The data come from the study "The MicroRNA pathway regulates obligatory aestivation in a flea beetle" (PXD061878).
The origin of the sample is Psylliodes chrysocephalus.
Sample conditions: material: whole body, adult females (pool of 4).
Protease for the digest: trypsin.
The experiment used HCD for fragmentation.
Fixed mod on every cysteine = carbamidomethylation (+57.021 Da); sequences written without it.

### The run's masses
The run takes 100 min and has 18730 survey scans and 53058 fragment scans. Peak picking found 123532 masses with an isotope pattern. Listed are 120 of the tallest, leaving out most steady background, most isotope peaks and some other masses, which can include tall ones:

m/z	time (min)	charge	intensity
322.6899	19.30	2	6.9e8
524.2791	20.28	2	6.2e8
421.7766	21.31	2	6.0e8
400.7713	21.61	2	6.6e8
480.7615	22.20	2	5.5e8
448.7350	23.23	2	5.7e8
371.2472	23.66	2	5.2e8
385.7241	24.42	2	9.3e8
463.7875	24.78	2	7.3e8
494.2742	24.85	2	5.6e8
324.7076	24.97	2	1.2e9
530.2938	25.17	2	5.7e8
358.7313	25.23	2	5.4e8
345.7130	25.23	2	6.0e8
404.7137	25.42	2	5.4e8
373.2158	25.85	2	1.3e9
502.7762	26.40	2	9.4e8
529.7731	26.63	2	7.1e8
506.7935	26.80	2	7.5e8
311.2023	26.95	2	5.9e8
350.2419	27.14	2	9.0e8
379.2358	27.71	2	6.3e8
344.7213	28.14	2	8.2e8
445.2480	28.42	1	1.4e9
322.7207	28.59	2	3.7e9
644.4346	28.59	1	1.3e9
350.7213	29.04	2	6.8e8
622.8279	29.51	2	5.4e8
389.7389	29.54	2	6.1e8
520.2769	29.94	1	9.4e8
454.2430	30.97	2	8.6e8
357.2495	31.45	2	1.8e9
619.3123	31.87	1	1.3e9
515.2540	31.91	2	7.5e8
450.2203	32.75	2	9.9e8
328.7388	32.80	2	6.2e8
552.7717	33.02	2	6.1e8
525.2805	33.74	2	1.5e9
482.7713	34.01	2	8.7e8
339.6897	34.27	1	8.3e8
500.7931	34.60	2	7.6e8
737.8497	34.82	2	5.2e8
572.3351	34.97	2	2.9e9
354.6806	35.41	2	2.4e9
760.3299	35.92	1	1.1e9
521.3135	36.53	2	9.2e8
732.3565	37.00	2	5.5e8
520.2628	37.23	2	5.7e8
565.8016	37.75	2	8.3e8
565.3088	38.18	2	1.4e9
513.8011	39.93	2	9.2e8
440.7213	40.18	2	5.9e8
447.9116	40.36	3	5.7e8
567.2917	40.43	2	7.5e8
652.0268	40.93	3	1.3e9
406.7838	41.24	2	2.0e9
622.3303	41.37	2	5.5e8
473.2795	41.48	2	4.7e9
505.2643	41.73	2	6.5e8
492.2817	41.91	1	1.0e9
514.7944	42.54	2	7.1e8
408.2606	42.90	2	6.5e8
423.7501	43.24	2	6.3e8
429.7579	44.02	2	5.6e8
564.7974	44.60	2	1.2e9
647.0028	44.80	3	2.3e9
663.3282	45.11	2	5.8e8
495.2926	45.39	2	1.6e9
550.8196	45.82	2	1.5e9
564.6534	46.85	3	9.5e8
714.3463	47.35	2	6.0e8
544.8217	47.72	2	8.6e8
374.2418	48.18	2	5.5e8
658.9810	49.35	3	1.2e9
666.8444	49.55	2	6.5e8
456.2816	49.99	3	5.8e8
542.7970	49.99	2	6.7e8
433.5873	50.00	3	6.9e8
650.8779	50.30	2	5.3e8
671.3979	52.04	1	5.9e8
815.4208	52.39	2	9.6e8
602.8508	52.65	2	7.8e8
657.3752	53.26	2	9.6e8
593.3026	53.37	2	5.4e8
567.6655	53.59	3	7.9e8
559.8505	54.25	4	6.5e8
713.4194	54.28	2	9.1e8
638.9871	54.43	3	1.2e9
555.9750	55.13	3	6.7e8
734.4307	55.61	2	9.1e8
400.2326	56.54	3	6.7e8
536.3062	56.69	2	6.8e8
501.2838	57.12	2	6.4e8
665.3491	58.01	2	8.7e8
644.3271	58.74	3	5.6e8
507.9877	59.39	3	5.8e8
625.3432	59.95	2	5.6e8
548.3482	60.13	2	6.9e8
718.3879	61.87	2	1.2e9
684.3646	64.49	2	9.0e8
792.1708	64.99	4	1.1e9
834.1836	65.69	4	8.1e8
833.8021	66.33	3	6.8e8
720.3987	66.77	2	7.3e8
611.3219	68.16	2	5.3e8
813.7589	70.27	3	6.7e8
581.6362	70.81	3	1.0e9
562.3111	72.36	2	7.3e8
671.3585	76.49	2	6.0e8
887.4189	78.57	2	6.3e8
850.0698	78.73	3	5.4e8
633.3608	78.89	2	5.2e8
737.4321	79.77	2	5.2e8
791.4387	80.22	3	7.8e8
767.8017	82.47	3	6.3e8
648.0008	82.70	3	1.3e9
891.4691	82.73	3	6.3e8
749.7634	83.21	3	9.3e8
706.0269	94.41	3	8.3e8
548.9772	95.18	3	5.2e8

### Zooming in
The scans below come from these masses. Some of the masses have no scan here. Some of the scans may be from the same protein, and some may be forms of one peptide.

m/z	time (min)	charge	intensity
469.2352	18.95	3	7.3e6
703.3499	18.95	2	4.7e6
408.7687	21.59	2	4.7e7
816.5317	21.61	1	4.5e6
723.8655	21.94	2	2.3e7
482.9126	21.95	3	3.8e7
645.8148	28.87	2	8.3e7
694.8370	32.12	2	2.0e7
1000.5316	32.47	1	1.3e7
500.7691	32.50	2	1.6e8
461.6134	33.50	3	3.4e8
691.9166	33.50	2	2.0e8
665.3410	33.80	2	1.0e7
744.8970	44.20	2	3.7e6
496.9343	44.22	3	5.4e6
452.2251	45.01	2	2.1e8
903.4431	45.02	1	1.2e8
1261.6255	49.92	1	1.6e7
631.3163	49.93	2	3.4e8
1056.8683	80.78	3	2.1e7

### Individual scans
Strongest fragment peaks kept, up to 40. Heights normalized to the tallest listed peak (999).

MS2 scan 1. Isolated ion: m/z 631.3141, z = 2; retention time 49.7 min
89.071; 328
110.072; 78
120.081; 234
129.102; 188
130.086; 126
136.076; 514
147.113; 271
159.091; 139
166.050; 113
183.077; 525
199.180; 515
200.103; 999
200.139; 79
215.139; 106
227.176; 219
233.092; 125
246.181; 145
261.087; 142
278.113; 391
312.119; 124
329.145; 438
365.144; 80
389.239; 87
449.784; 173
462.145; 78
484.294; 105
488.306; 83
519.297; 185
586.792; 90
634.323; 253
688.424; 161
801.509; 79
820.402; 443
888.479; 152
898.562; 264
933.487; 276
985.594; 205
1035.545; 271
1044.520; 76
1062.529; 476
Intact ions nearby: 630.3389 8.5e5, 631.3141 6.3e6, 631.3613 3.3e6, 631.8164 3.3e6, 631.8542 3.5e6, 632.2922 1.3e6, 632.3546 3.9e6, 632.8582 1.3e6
Fragment annotation: 147.113 -> y1 +K, 246.181 -> y2 +V, 519.297 -> y4 +CI, 634.323 -> y5 +D, 820.402 -> y6 +W, 933.487 -> y7 +L, 1062.529 -> y8 +E, 200.103 -> b2 +AQ, 329.145 -> b3 +E, 129.102 -> y1-18, 130.086 -> y1-17, 1044.520 -> y8-18, 586.792 -> y9-18^2, 183.077 -> b2-17, 312.119 -> b3-17, 462.145 -> int(WDC), 159.091 -> W immonium
Ranking:
1. AQELWDCIVK 99%

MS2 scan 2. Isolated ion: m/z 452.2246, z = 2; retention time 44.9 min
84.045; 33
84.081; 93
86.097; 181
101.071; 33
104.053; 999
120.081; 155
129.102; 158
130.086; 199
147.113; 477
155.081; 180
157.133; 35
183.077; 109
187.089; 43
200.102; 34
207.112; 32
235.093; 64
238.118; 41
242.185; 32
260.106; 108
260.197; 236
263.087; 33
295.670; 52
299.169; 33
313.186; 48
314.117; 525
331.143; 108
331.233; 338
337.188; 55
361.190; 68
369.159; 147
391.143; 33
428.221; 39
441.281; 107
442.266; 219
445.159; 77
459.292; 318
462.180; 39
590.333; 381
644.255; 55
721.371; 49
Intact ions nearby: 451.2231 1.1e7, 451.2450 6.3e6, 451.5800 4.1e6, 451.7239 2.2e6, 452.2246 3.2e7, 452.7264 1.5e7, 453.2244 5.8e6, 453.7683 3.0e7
Fragment annotation: 147.113 -> y1 +K, 260.197 -> y2 +L, 331.233 -> y3 +A, 459.292 -> y4 +Q, 590.333 -> y5 +M, 295.670 -> y5^2, 721.371 -> y6 +M, 361.190 -> y6^2, 183.077 -> b2 +(-17.03)-QA, 314.117 -> b3 +M, 445.159 -> b4 +M, 644.255 -> b6 +QA, 129.102 -> y1-18, 130.086 -> y1-17, 242.185 -> y2-18, 441.281 -> y4-18, 442.266 -> y4-17, 84.045 -> a1, 155.081 -> a2, 200.102 -> int(QA), 235.093 -> int(MM-28), 260.106 -> int(MQ), 263.087 -> int(MM), 313.186 -> int(QAL), 331.143 -> int(MQA), 462.180 -> int(AMMQ), 84.081 -> K-17 immonium, 86.097 -> L/I immonium, 101.071 -> Q immonium, 104.053 -> M immonium
Ranking:
1. (-17.03)-QAMMQALK 99%

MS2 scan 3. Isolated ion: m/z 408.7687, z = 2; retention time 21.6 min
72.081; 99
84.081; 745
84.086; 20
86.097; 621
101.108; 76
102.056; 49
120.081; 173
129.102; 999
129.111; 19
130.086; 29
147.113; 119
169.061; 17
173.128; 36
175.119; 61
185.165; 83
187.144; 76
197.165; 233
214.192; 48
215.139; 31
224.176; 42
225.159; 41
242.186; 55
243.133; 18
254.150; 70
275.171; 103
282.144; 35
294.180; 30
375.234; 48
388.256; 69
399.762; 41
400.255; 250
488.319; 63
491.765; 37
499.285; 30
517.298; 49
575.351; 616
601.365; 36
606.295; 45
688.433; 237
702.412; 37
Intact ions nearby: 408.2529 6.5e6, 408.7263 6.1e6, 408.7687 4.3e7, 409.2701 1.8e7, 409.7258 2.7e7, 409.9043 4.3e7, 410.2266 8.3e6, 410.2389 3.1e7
Fragment annotation: 175.119 -> y1 +R, 375.234 -> y3 +SI, 488.319 -> y4 +L, 575.351 -> y5 +S, 688.433 -> y6 +I, 242.186 -> b2 +KI, 224.176 -> b2-18, 225.159 -> b2-17, 101.108 -> a1, 214.192 -> a2, 399.762 -> p-18^2, 400.255 -> p-17^2, 84.081 -> K-17 immonium, 86.097 -> L/I immonium
Ranking:
1. KISLSIR 90%

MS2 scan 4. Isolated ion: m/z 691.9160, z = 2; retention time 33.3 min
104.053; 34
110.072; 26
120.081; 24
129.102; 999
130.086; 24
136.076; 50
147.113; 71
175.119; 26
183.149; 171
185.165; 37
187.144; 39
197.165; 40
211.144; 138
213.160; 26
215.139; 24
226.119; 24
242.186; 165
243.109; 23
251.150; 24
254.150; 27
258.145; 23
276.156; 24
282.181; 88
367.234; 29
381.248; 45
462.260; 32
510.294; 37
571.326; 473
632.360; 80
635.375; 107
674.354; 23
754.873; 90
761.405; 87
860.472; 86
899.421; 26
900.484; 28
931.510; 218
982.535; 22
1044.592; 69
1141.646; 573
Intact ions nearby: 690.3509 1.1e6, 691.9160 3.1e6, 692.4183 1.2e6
Fragment annotation: 147.113 -> y1 +K, 276.156 -> y2 +E, 462.260 -> y4 +SV, 632.360 -> y6 +GL, 761.405 -> y7 +E, 860.472 -> y8 +V, 931.510 -> y9 +A, 1044.592 -> y10 +L, 1141.646 -> y11 +P, 571.326 -> y11^2, 635.375 -> y12^2 +K, 242.186 -> b2 +IK, 129.102 -> y1-18, 130.086 -> y1-17, 258.145 -> y2-18, 367.234 -> b7-18^2, 183.149 -> int(PL-28), 211.144 -> int(PL), 282.181 -> int(PLA), 381.248 -> int(PLAV), 510.294 -> int(PLAVE)
Ranking:
1. IKPLAVEGLSVEK 99%

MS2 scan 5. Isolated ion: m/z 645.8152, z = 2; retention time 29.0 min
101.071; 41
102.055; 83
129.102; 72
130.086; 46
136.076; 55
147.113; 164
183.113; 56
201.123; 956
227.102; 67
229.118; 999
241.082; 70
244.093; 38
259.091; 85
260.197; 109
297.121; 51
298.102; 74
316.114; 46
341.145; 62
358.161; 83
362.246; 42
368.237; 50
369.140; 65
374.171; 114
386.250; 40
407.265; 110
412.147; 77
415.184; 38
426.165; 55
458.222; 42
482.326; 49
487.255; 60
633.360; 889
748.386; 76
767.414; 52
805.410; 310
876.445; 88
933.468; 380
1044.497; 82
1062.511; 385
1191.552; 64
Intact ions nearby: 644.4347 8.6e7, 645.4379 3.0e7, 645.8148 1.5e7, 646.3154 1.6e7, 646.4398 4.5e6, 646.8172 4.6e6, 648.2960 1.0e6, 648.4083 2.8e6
Fragment annotation: 147.113 -> y1 +K, 260.197 -> y2 +I, 407.265 -> y3 +F, 633.360 -> y5 +PE, 748.386 -> y6 +D, 805.410 -> y7 +G, 876.445 -> y8 +A, 933.468 -> y9 +G, 1062.511 -> y10 +E, 1191.552 -> y11 +E, 229.118 -> b2 +VE, 358.161 -> b3 +E, 415.184 -> b4 +G, 129.102 -> y1-18, 130.086 -> y1-17, 1044.497 -> y10-18, 201.123 -> a2, 227.102 -> int(PE), 241.082 -> int(EE-18), 244.093 -> int(AGD), 259.091 -> int(EE), 298.102 -> int(EEG-18), 316.114 -> int(EEG), 341.145 -> int(AGDP), 374.171 -> int(PEF), 487.255 -> int(PEFI), 102.055 -> E immonium
Ranking:
1. VEEGAGDPEFIK 99%

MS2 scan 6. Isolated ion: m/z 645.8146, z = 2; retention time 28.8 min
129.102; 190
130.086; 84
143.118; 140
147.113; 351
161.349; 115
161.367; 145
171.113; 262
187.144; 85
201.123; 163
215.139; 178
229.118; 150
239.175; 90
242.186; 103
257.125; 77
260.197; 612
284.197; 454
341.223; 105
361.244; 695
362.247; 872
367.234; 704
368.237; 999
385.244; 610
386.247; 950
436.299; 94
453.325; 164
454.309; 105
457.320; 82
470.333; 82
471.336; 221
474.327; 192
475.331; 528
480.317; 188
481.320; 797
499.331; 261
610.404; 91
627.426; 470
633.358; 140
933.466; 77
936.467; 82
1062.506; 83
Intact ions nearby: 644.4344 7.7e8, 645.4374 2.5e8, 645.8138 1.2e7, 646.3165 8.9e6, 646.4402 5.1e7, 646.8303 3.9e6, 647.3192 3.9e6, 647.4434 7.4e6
The same precursor as scan 5 and at about the same time. Shared peaks include that scan's b2, y1, y2, y5, y9 and y10.
Fragment annotation: 147.113 -> y1 +K, 260.197 -> y2 +I, 633.358 -> y5 +PEF, 933.466 -> y9, 1062.506 -> y10 +E, 229.118 -> b2 +VE, 129.102 -> y1-18, 130.086 -> y1-17, 242.186 -> y2-18, 201.123 -> a2
Ranking:
1. VEEGAGDPEFIK 90%

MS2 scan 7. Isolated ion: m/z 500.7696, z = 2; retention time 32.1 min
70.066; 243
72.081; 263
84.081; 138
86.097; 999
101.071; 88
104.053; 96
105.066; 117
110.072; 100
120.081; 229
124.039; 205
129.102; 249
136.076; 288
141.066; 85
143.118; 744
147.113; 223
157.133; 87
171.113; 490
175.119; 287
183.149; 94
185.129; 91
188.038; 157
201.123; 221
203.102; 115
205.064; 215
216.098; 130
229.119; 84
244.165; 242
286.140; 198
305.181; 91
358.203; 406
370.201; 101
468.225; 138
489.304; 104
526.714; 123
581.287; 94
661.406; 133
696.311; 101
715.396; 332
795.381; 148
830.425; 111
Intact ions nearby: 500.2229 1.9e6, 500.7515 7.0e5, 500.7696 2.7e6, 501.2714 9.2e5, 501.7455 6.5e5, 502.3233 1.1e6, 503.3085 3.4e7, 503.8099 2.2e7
Fragment annotation: 147.113 -> y1 +K, 305.181 -> y3 +TG, 489.304 -> y5 +AL, 715.396 -> y7 +PE, 358.203 -> y7^2, 830.425 -> y8 +D, 171.113 -> b2 +GL, 286.140 -> b3 +D, 129.102 -> y1-18, 143.118 -> a2, 157.133 -> int(AL-28), 185.129 -> int(AL), 201.123 -> int(LD-28), 229.119 -> int(LD), 70.066 -> P immonium, 84.081 -> K-17 immonium, 86.097 -> L/I immonium
Ranking:
1. GLDPEALTGK 99%

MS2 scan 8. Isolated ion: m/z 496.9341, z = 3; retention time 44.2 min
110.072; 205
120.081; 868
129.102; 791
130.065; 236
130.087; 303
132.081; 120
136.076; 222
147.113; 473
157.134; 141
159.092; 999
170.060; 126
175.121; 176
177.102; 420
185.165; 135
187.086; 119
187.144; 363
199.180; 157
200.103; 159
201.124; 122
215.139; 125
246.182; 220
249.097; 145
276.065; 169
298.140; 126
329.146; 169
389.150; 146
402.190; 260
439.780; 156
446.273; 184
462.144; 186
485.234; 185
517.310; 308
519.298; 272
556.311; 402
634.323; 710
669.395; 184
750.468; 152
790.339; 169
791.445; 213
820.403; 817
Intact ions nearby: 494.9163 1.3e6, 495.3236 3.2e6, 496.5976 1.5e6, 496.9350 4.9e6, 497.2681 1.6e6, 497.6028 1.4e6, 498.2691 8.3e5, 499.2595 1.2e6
Relative to scan 1, this peptide measures about 227.17 Da heavier. Recurring here: scan 1's y1, y2, y4, y5 and y6. Shifted by that mass: that scan's b3 to 556.311 (b5 here).
Fragment annotation: 147.113 -> y1 +K, 246.182 -> y2 +V, 519.298 -> y4 +CI, 634.323 -> y5 +D, 820.403 -> y6 +W, 556.311 -> b5, 669.395 -> b6 +L, 129.102 -> y1-18, 130.087 -> y1-17, 402.190 -> y6-17^2, 200.103 -> int(AQ), 276.065 -> int(DC), 329.146 -> int(AQE), 389.150 -> int(DCI), 462.144 -> int(WDC), 159.092 -> W immonium
Ranking:
1. VKAQELWDCIVK 99%

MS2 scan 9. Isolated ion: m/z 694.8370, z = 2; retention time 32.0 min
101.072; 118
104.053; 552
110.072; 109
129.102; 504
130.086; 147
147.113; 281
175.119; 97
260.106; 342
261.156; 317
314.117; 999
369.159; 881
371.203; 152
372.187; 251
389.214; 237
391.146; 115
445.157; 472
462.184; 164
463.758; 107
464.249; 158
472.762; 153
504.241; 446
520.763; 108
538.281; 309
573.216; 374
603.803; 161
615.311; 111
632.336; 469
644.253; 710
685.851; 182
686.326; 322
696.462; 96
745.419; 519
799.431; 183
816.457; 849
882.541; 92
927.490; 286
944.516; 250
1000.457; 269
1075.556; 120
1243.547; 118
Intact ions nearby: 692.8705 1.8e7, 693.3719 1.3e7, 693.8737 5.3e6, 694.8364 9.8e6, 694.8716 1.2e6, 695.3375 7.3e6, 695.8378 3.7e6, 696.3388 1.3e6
Relative to scan 2, the neutral mass is about 485.22 Da heavier. Shared peaks include that scan's b3, b4, b6 and y1. Shifted by that mass, divided by the ion's charge: scan 2's y2 to 745.419 (y6 here), y3 to 816.457 (y7 here), y4 to 944.516 (y8 here), y5 to 1075.556 (y9 here), y5^2 to 538.281 (y9^2 here).
Fragment annotation: 147.113 -> y1 +K, 261.156 -> y2 +N, 389.214 -> y3 +Q, 504.241 -> y4 +D, 632.336 -> y5 +K, 745.419 -> y6 +L, 816.457 -> y7 +A, 944.516 -> y8 +Q, 472.762 -> y8^2, 1075.556 -> y9 +M, 538.281 -> y9^2, 603.803 -> y10^2 +M, 314.117 -> b3 +(-17.03)-QAM, 445.157 -> b4 +M, 573.216 -> b5 +Q, 644.253 -> b6 +A, 1000.457 -> b9 +LKD, 129.102 -> y1-18, 130.086 -> y1-17, 371.203 -> y3-18, 372.187 -> y3-17, 615.311 -> y5-17, 799.431 -> y7-17, 927.490 -> y8-17, 463.758 -> y8-18^2, 464.249 -> y8-17^2, 686.326 -> p-17^2, 260.106 -> int(MQ), 391.146 -> int(MMQ), 462.184 -> int(AMMQ), 101.072 -> Q immonium, 104.053 -> M immonium
Ranking:
1. (-17.03)-QAMMQALKDQNK 99%

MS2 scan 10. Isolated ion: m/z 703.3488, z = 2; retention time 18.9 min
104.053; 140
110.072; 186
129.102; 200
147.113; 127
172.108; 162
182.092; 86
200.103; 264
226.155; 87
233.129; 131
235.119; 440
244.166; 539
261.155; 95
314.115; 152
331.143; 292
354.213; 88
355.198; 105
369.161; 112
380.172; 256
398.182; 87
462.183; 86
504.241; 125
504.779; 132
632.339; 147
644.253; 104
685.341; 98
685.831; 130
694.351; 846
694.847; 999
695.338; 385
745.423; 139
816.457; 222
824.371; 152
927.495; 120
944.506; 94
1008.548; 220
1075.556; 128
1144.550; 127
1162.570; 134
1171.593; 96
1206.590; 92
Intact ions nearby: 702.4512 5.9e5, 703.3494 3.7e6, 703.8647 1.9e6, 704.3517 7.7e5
Against scan 9, the neutral mass is about 17.02 Da heavier. Recurring here: that scan's y1, y2, y4, y5, y6, y7, y8 and y9. Moved by the same mass: scan 9's b3 to 331.143, b4 to 462.183.
Fragment annotation: 147.113 -> y1 +K, 261.155 -> y2 +N, 504.241 -> y4 +DQ, 632.339 -> y5 +K, 745.423 -> y6 +L, 816.457 -> y7 +A, 944.506 -> y8 +Q, 1075.556 -> y9 +M, 1206.590 -> y10 +M, 200.103 -> b2 +QA, 331.143 -> b3 +M, 462.183 -> b4 +M, 129.102 -> y1-18, 927.495 -> y8-17, 182.092 -> b2-18, 314.115 -> b3-17, 644.253 -> b6-17, 172.108 -> a2, 694.351 -> p-18^2, 104.053 -> M immonium, 694.847 -> p-18^2 iso1
Ranking:
1. QAMMQALKDQNK 99%

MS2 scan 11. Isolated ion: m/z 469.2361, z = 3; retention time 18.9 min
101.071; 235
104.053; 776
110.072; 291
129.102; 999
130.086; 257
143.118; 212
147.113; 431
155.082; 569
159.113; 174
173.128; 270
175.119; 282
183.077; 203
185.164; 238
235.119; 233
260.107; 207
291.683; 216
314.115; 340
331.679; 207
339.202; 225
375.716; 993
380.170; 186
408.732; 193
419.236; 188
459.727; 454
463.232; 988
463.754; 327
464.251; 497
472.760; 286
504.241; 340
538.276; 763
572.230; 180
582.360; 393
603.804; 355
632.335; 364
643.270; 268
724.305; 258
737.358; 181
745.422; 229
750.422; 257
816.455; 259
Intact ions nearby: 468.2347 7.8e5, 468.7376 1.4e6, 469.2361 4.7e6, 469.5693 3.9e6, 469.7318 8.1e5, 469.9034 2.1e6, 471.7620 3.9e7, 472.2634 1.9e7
Same neutral mass as scan 10, in a different charge state and at about the same time. The peaks in common include scan 10's y1, y4, y5, y6 and y7.
Fragment annotation: 147.113 -> y1 +K, 504.241 -> y4 +DQN, 632.335 -> y5 +K, 745.422 -> y6 +L, 816.455 -> y7 +A, 408.732 -> y7^2, 472.760 -> y8^2 +Q, 538.276 -> y9^2 +M, 603.804 -> y10^2 +M, 129.102 -> y1-18, 130.086 -> y1-17, 463.754 -> y8-18^2, 464.251 -> y8-17^2, 183.077 -> b2-17, 314.115 -> b3-17, 572.230 -> b5-18, 643.270 -> b6-18, 101.071 -> a1, 463.232 -> p-18^3, 260.107 -> int(MQ), 104.053 -> M immonium
Ranking:
1. QAMMQALKDQNK 99%

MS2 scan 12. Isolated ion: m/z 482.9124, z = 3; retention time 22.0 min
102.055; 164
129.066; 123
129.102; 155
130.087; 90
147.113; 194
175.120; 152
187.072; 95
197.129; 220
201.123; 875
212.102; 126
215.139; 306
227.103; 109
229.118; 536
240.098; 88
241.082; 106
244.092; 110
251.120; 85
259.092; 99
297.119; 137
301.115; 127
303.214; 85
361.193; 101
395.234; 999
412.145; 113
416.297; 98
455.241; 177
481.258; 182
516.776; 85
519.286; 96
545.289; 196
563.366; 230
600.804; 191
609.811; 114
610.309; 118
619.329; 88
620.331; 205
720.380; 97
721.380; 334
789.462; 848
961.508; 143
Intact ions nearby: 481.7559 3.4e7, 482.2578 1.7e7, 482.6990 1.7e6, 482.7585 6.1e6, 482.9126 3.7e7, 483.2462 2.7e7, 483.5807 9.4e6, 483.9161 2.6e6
Relative to scan 5, this peptide measures about 156.10 Da heavier. The peaks in common include scan 5's b2. Shifted by that mass: scan 5's y1 to 303.214 (y2 here), y2 to 416.297 (y3 here), y3 to 563.366 (y4 here), y5 to 789.462 (y6 here), y7 to 961.508 (y8 here).
Fragment annotation: 175.120 -> y1 +R, 303.214 -> y2 +K, 416.297 -> y3 +I, 563.366 -> y4 +F, 789.462 -> y6 +PE, 395.234 -> y6^2, 961.508 -> y8 +GD, 481.258 -> y8^2, 516.776 -> y9^2 +A, 545.289 -> y10^2 +G, 609.811 -> y11^2 +E, 229.118 -> b2 +VE, 600.804 -> y11-18^2, 201.123 -> a2, 129.066 -> int(GA), 187.072 -> int(EG), 227.103 -> int(PE), 241.082 -> int(EE-18), 244.092 -> int(AGD), 259.092 -> int(EE), 301.115 -> int(GAGD), 102.055 -> E immonium, 610.309 -> y11^2 iso1
Ranking:
1. VEEGAGDPEFIKR 99%

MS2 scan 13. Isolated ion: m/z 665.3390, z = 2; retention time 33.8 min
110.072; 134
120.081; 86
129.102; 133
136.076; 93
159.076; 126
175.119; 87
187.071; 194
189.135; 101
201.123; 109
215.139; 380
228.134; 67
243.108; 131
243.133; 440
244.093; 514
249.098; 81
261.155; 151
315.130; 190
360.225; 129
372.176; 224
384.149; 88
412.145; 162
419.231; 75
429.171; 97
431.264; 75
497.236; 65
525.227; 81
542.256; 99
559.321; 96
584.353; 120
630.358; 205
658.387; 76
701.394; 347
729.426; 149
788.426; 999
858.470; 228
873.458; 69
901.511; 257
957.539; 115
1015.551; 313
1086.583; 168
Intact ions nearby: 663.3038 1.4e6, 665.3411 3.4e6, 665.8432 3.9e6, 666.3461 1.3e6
Fragment annotation: 175.119 -> y1 +R, 431.264 -> y3 +LE(+14.02), 559.321 -> y4 +Q, 630.358 -> y5 +A, 701.394 -> y6 +A, 788.426 -> y7 +S, 901.511 -> y8 +L, 1015.551 -> y9 +N, 1086.583 -> y10 +A, 187.071 -> b2 +DA, 244.093 -> b3 +G, 315.130 -> b4 +A, 429.171 -> b5 +N, 542.256 -> b6 +L, 412.145 -> b5-17, 525.227 -> b6-17, 159.076 -> a2, 201.123 -> int(LS), 228.134 -> int(NL), 243.108 -> int(GAN)
Ranking:
1. DAGANLSAAQLE(+14.02)R 75%
2. DAGANLSAAQLER(+14.02) 15%
Same sequence; the site is what is uncertain.

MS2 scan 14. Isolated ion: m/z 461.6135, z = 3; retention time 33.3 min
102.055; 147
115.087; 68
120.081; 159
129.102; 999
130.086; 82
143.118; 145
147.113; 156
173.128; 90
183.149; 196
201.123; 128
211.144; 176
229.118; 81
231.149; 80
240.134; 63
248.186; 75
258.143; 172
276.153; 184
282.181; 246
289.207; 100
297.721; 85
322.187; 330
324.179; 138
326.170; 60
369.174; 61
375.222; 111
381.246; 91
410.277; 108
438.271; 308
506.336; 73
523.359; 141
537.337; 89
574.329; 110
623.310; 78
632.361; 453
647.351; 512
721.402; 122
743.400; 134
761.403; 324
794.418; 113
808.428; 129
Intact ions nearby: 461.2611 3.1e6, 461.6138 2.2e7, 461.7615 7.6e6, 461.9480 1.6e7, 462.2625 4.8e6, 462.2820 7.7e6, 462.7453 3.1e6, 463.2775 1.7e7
The same neutral mass as scan 4, in a different charge state and at about the same time. Shared peaks include that scan's y1, y2, y6 and y7.
Fragment annotation: 147.113 -> y1 +K, 276.153 -> y2 +E, 375.222 -> y3 +V, 632.361 -> y6 +GLS, 761.403 -> y7 +E, 523.359 -> b5, 129.102 -> y1-18, 130.086 -> y1-17, 258.143 -> y2-18, 506.336 -> b5-17, 282.181 -> int(PLA), 410.277 -> int(KPLA), 102.055 -> E immonium
Ranking:
1. IKPLAVEGLSVEK 98%

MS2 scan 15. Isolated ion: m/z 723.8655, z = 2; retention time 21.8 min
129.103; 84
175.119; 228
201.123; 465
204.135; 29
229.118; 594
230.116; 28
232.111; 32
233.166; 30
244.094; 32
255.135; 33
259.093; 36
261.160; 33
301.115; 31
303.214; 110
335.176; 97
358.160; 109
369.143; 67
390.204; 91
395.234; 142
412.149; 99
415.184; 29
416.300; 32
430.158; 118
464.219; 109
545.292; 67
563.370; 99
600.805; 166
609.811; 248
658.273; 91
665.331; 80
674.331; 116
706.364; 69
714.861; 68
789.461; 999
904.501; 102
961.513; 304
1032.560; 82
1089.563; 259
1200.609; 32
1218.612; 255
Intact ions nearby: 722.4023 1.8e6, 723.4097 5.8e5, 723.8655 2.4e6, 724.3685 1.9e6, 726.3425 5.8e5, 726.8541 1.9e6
Same neutral mass as scan 12, in a different charge state and at about the same time. The peaks in common include that scan's y2, y3, y4, y6, y6^2, y8, y10^2 and y11^2.
Fragment annotation: 175.119 -> y1 +R, 303.214 -> y2 +K, 416.300 -> y3 +I, 563.370 -> y4 +F, 789.461 -> y6 +PE, 395.234 -> y6^2, 904.501 -> y7 +D, 961.513 -> y8 +G, 1032.560 -> y9 +A, 1089.563 -> y10 +G, 545.292 -> y10^2, 1218.612 -> y11 +E, 609.811 -> y11^2, 674.331 -> y12^2 +E, 229.118 -> b2 +VE, 358.160 -> b3 +E, 415.184 -> b4 +G, 658.273 -> b7 +AGD, 1200.609 -> y11-18, 600.805 -> y11-18^2, 665.331 -> y12-18^2, 201.123 -> a2, 714.861 -> p-18^2, 233.166 -> int(FI-28), 244.094 -> int(AGD), 259.093 -> int(EE), 261.160 -> int(FI), 301.115 -> int(GAGD), 390.204 -> int(EFI)
Ranking:
1. VEEGAGDPEFIKR 99%

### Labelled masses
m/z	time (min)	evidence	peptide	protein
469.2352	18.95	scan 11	QAMMQALKDQNK	Troponin T (A0A9P0CMD6)
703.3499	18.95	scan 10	QAMMQALKDQNK	Troponin T (A0A9P0CMD6)
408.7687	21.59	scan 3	KISLSIR	Troponin T (A0A9P0CMD6)
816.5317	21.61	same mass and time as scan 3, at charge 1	KISLSIR	Troponin T (A0A9P0CMD6)
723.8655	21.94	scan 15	VEEGAGDPEFIKR	Troponin T (A0A9P0CMD6)
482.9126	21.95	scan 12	VEEGAGDPEFIKR	Troponin T (A0A9P0CMD6)
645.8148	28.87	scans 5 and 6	VEEGAGDPEFIK	Troponin T (A0A9P0CMD6)
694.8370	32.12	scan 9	(-17.03)-QAMMQALKDQNK	Troponin T (A0A9P0CMD6)
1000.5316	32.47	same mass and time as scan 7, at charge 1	GLDPEALTGK	Troponin T (A0A9P0CMD6)
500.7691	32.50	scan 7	GLDPEALTGK	Troponin T (A0A9P0CMD6)
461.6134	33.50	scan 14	IKPLAVEGLSVEK	Troponin T (A0A9P0CMD6)
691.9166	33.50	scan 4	IKPLAVEGLSVEK	Troponin T (A0A9P0CMD6)
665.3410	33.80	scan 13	DAGANLSAAQLE(+14.02)R (site uncertain)	Troponin T (A0A9P0CMD6)
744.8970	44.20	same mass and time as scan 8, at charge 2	VKAQELWDCIVK	Troponin T (A0A9P0CMD6)
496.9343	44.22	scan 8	VKAQELWDCIVK	Troponin T (A0A9P0CMD6)
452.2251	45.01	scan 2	(-17.03)-QAMMQALK	Troponin T (A0A9P0CMD6)
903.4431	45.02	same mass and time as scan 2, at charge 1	(-17.03)-QAMMQALK	Troponin T (A0A9P0CMD6)
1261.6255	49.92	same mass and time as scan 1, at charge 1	AQELWDCIVK	Troponin T (A0A9P0CMD6)
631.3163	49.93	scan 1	AQELWDCIVK	Troponin T (A0A9P0CMD6)
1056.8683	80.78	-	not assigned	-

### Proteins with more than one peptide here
- Scans 1, 2, 3, 4, 5, 6, 7, 8, 9, 10, 11, 12, 13, 14 and 15: 10 peptides of Troponin T (PSYICH_LOCUS3557, A0A9P0CMD6). These scans cover residues 30-42, 131-142, 154-166, 178-197, 200-211 and 249-258 of its 383 residues.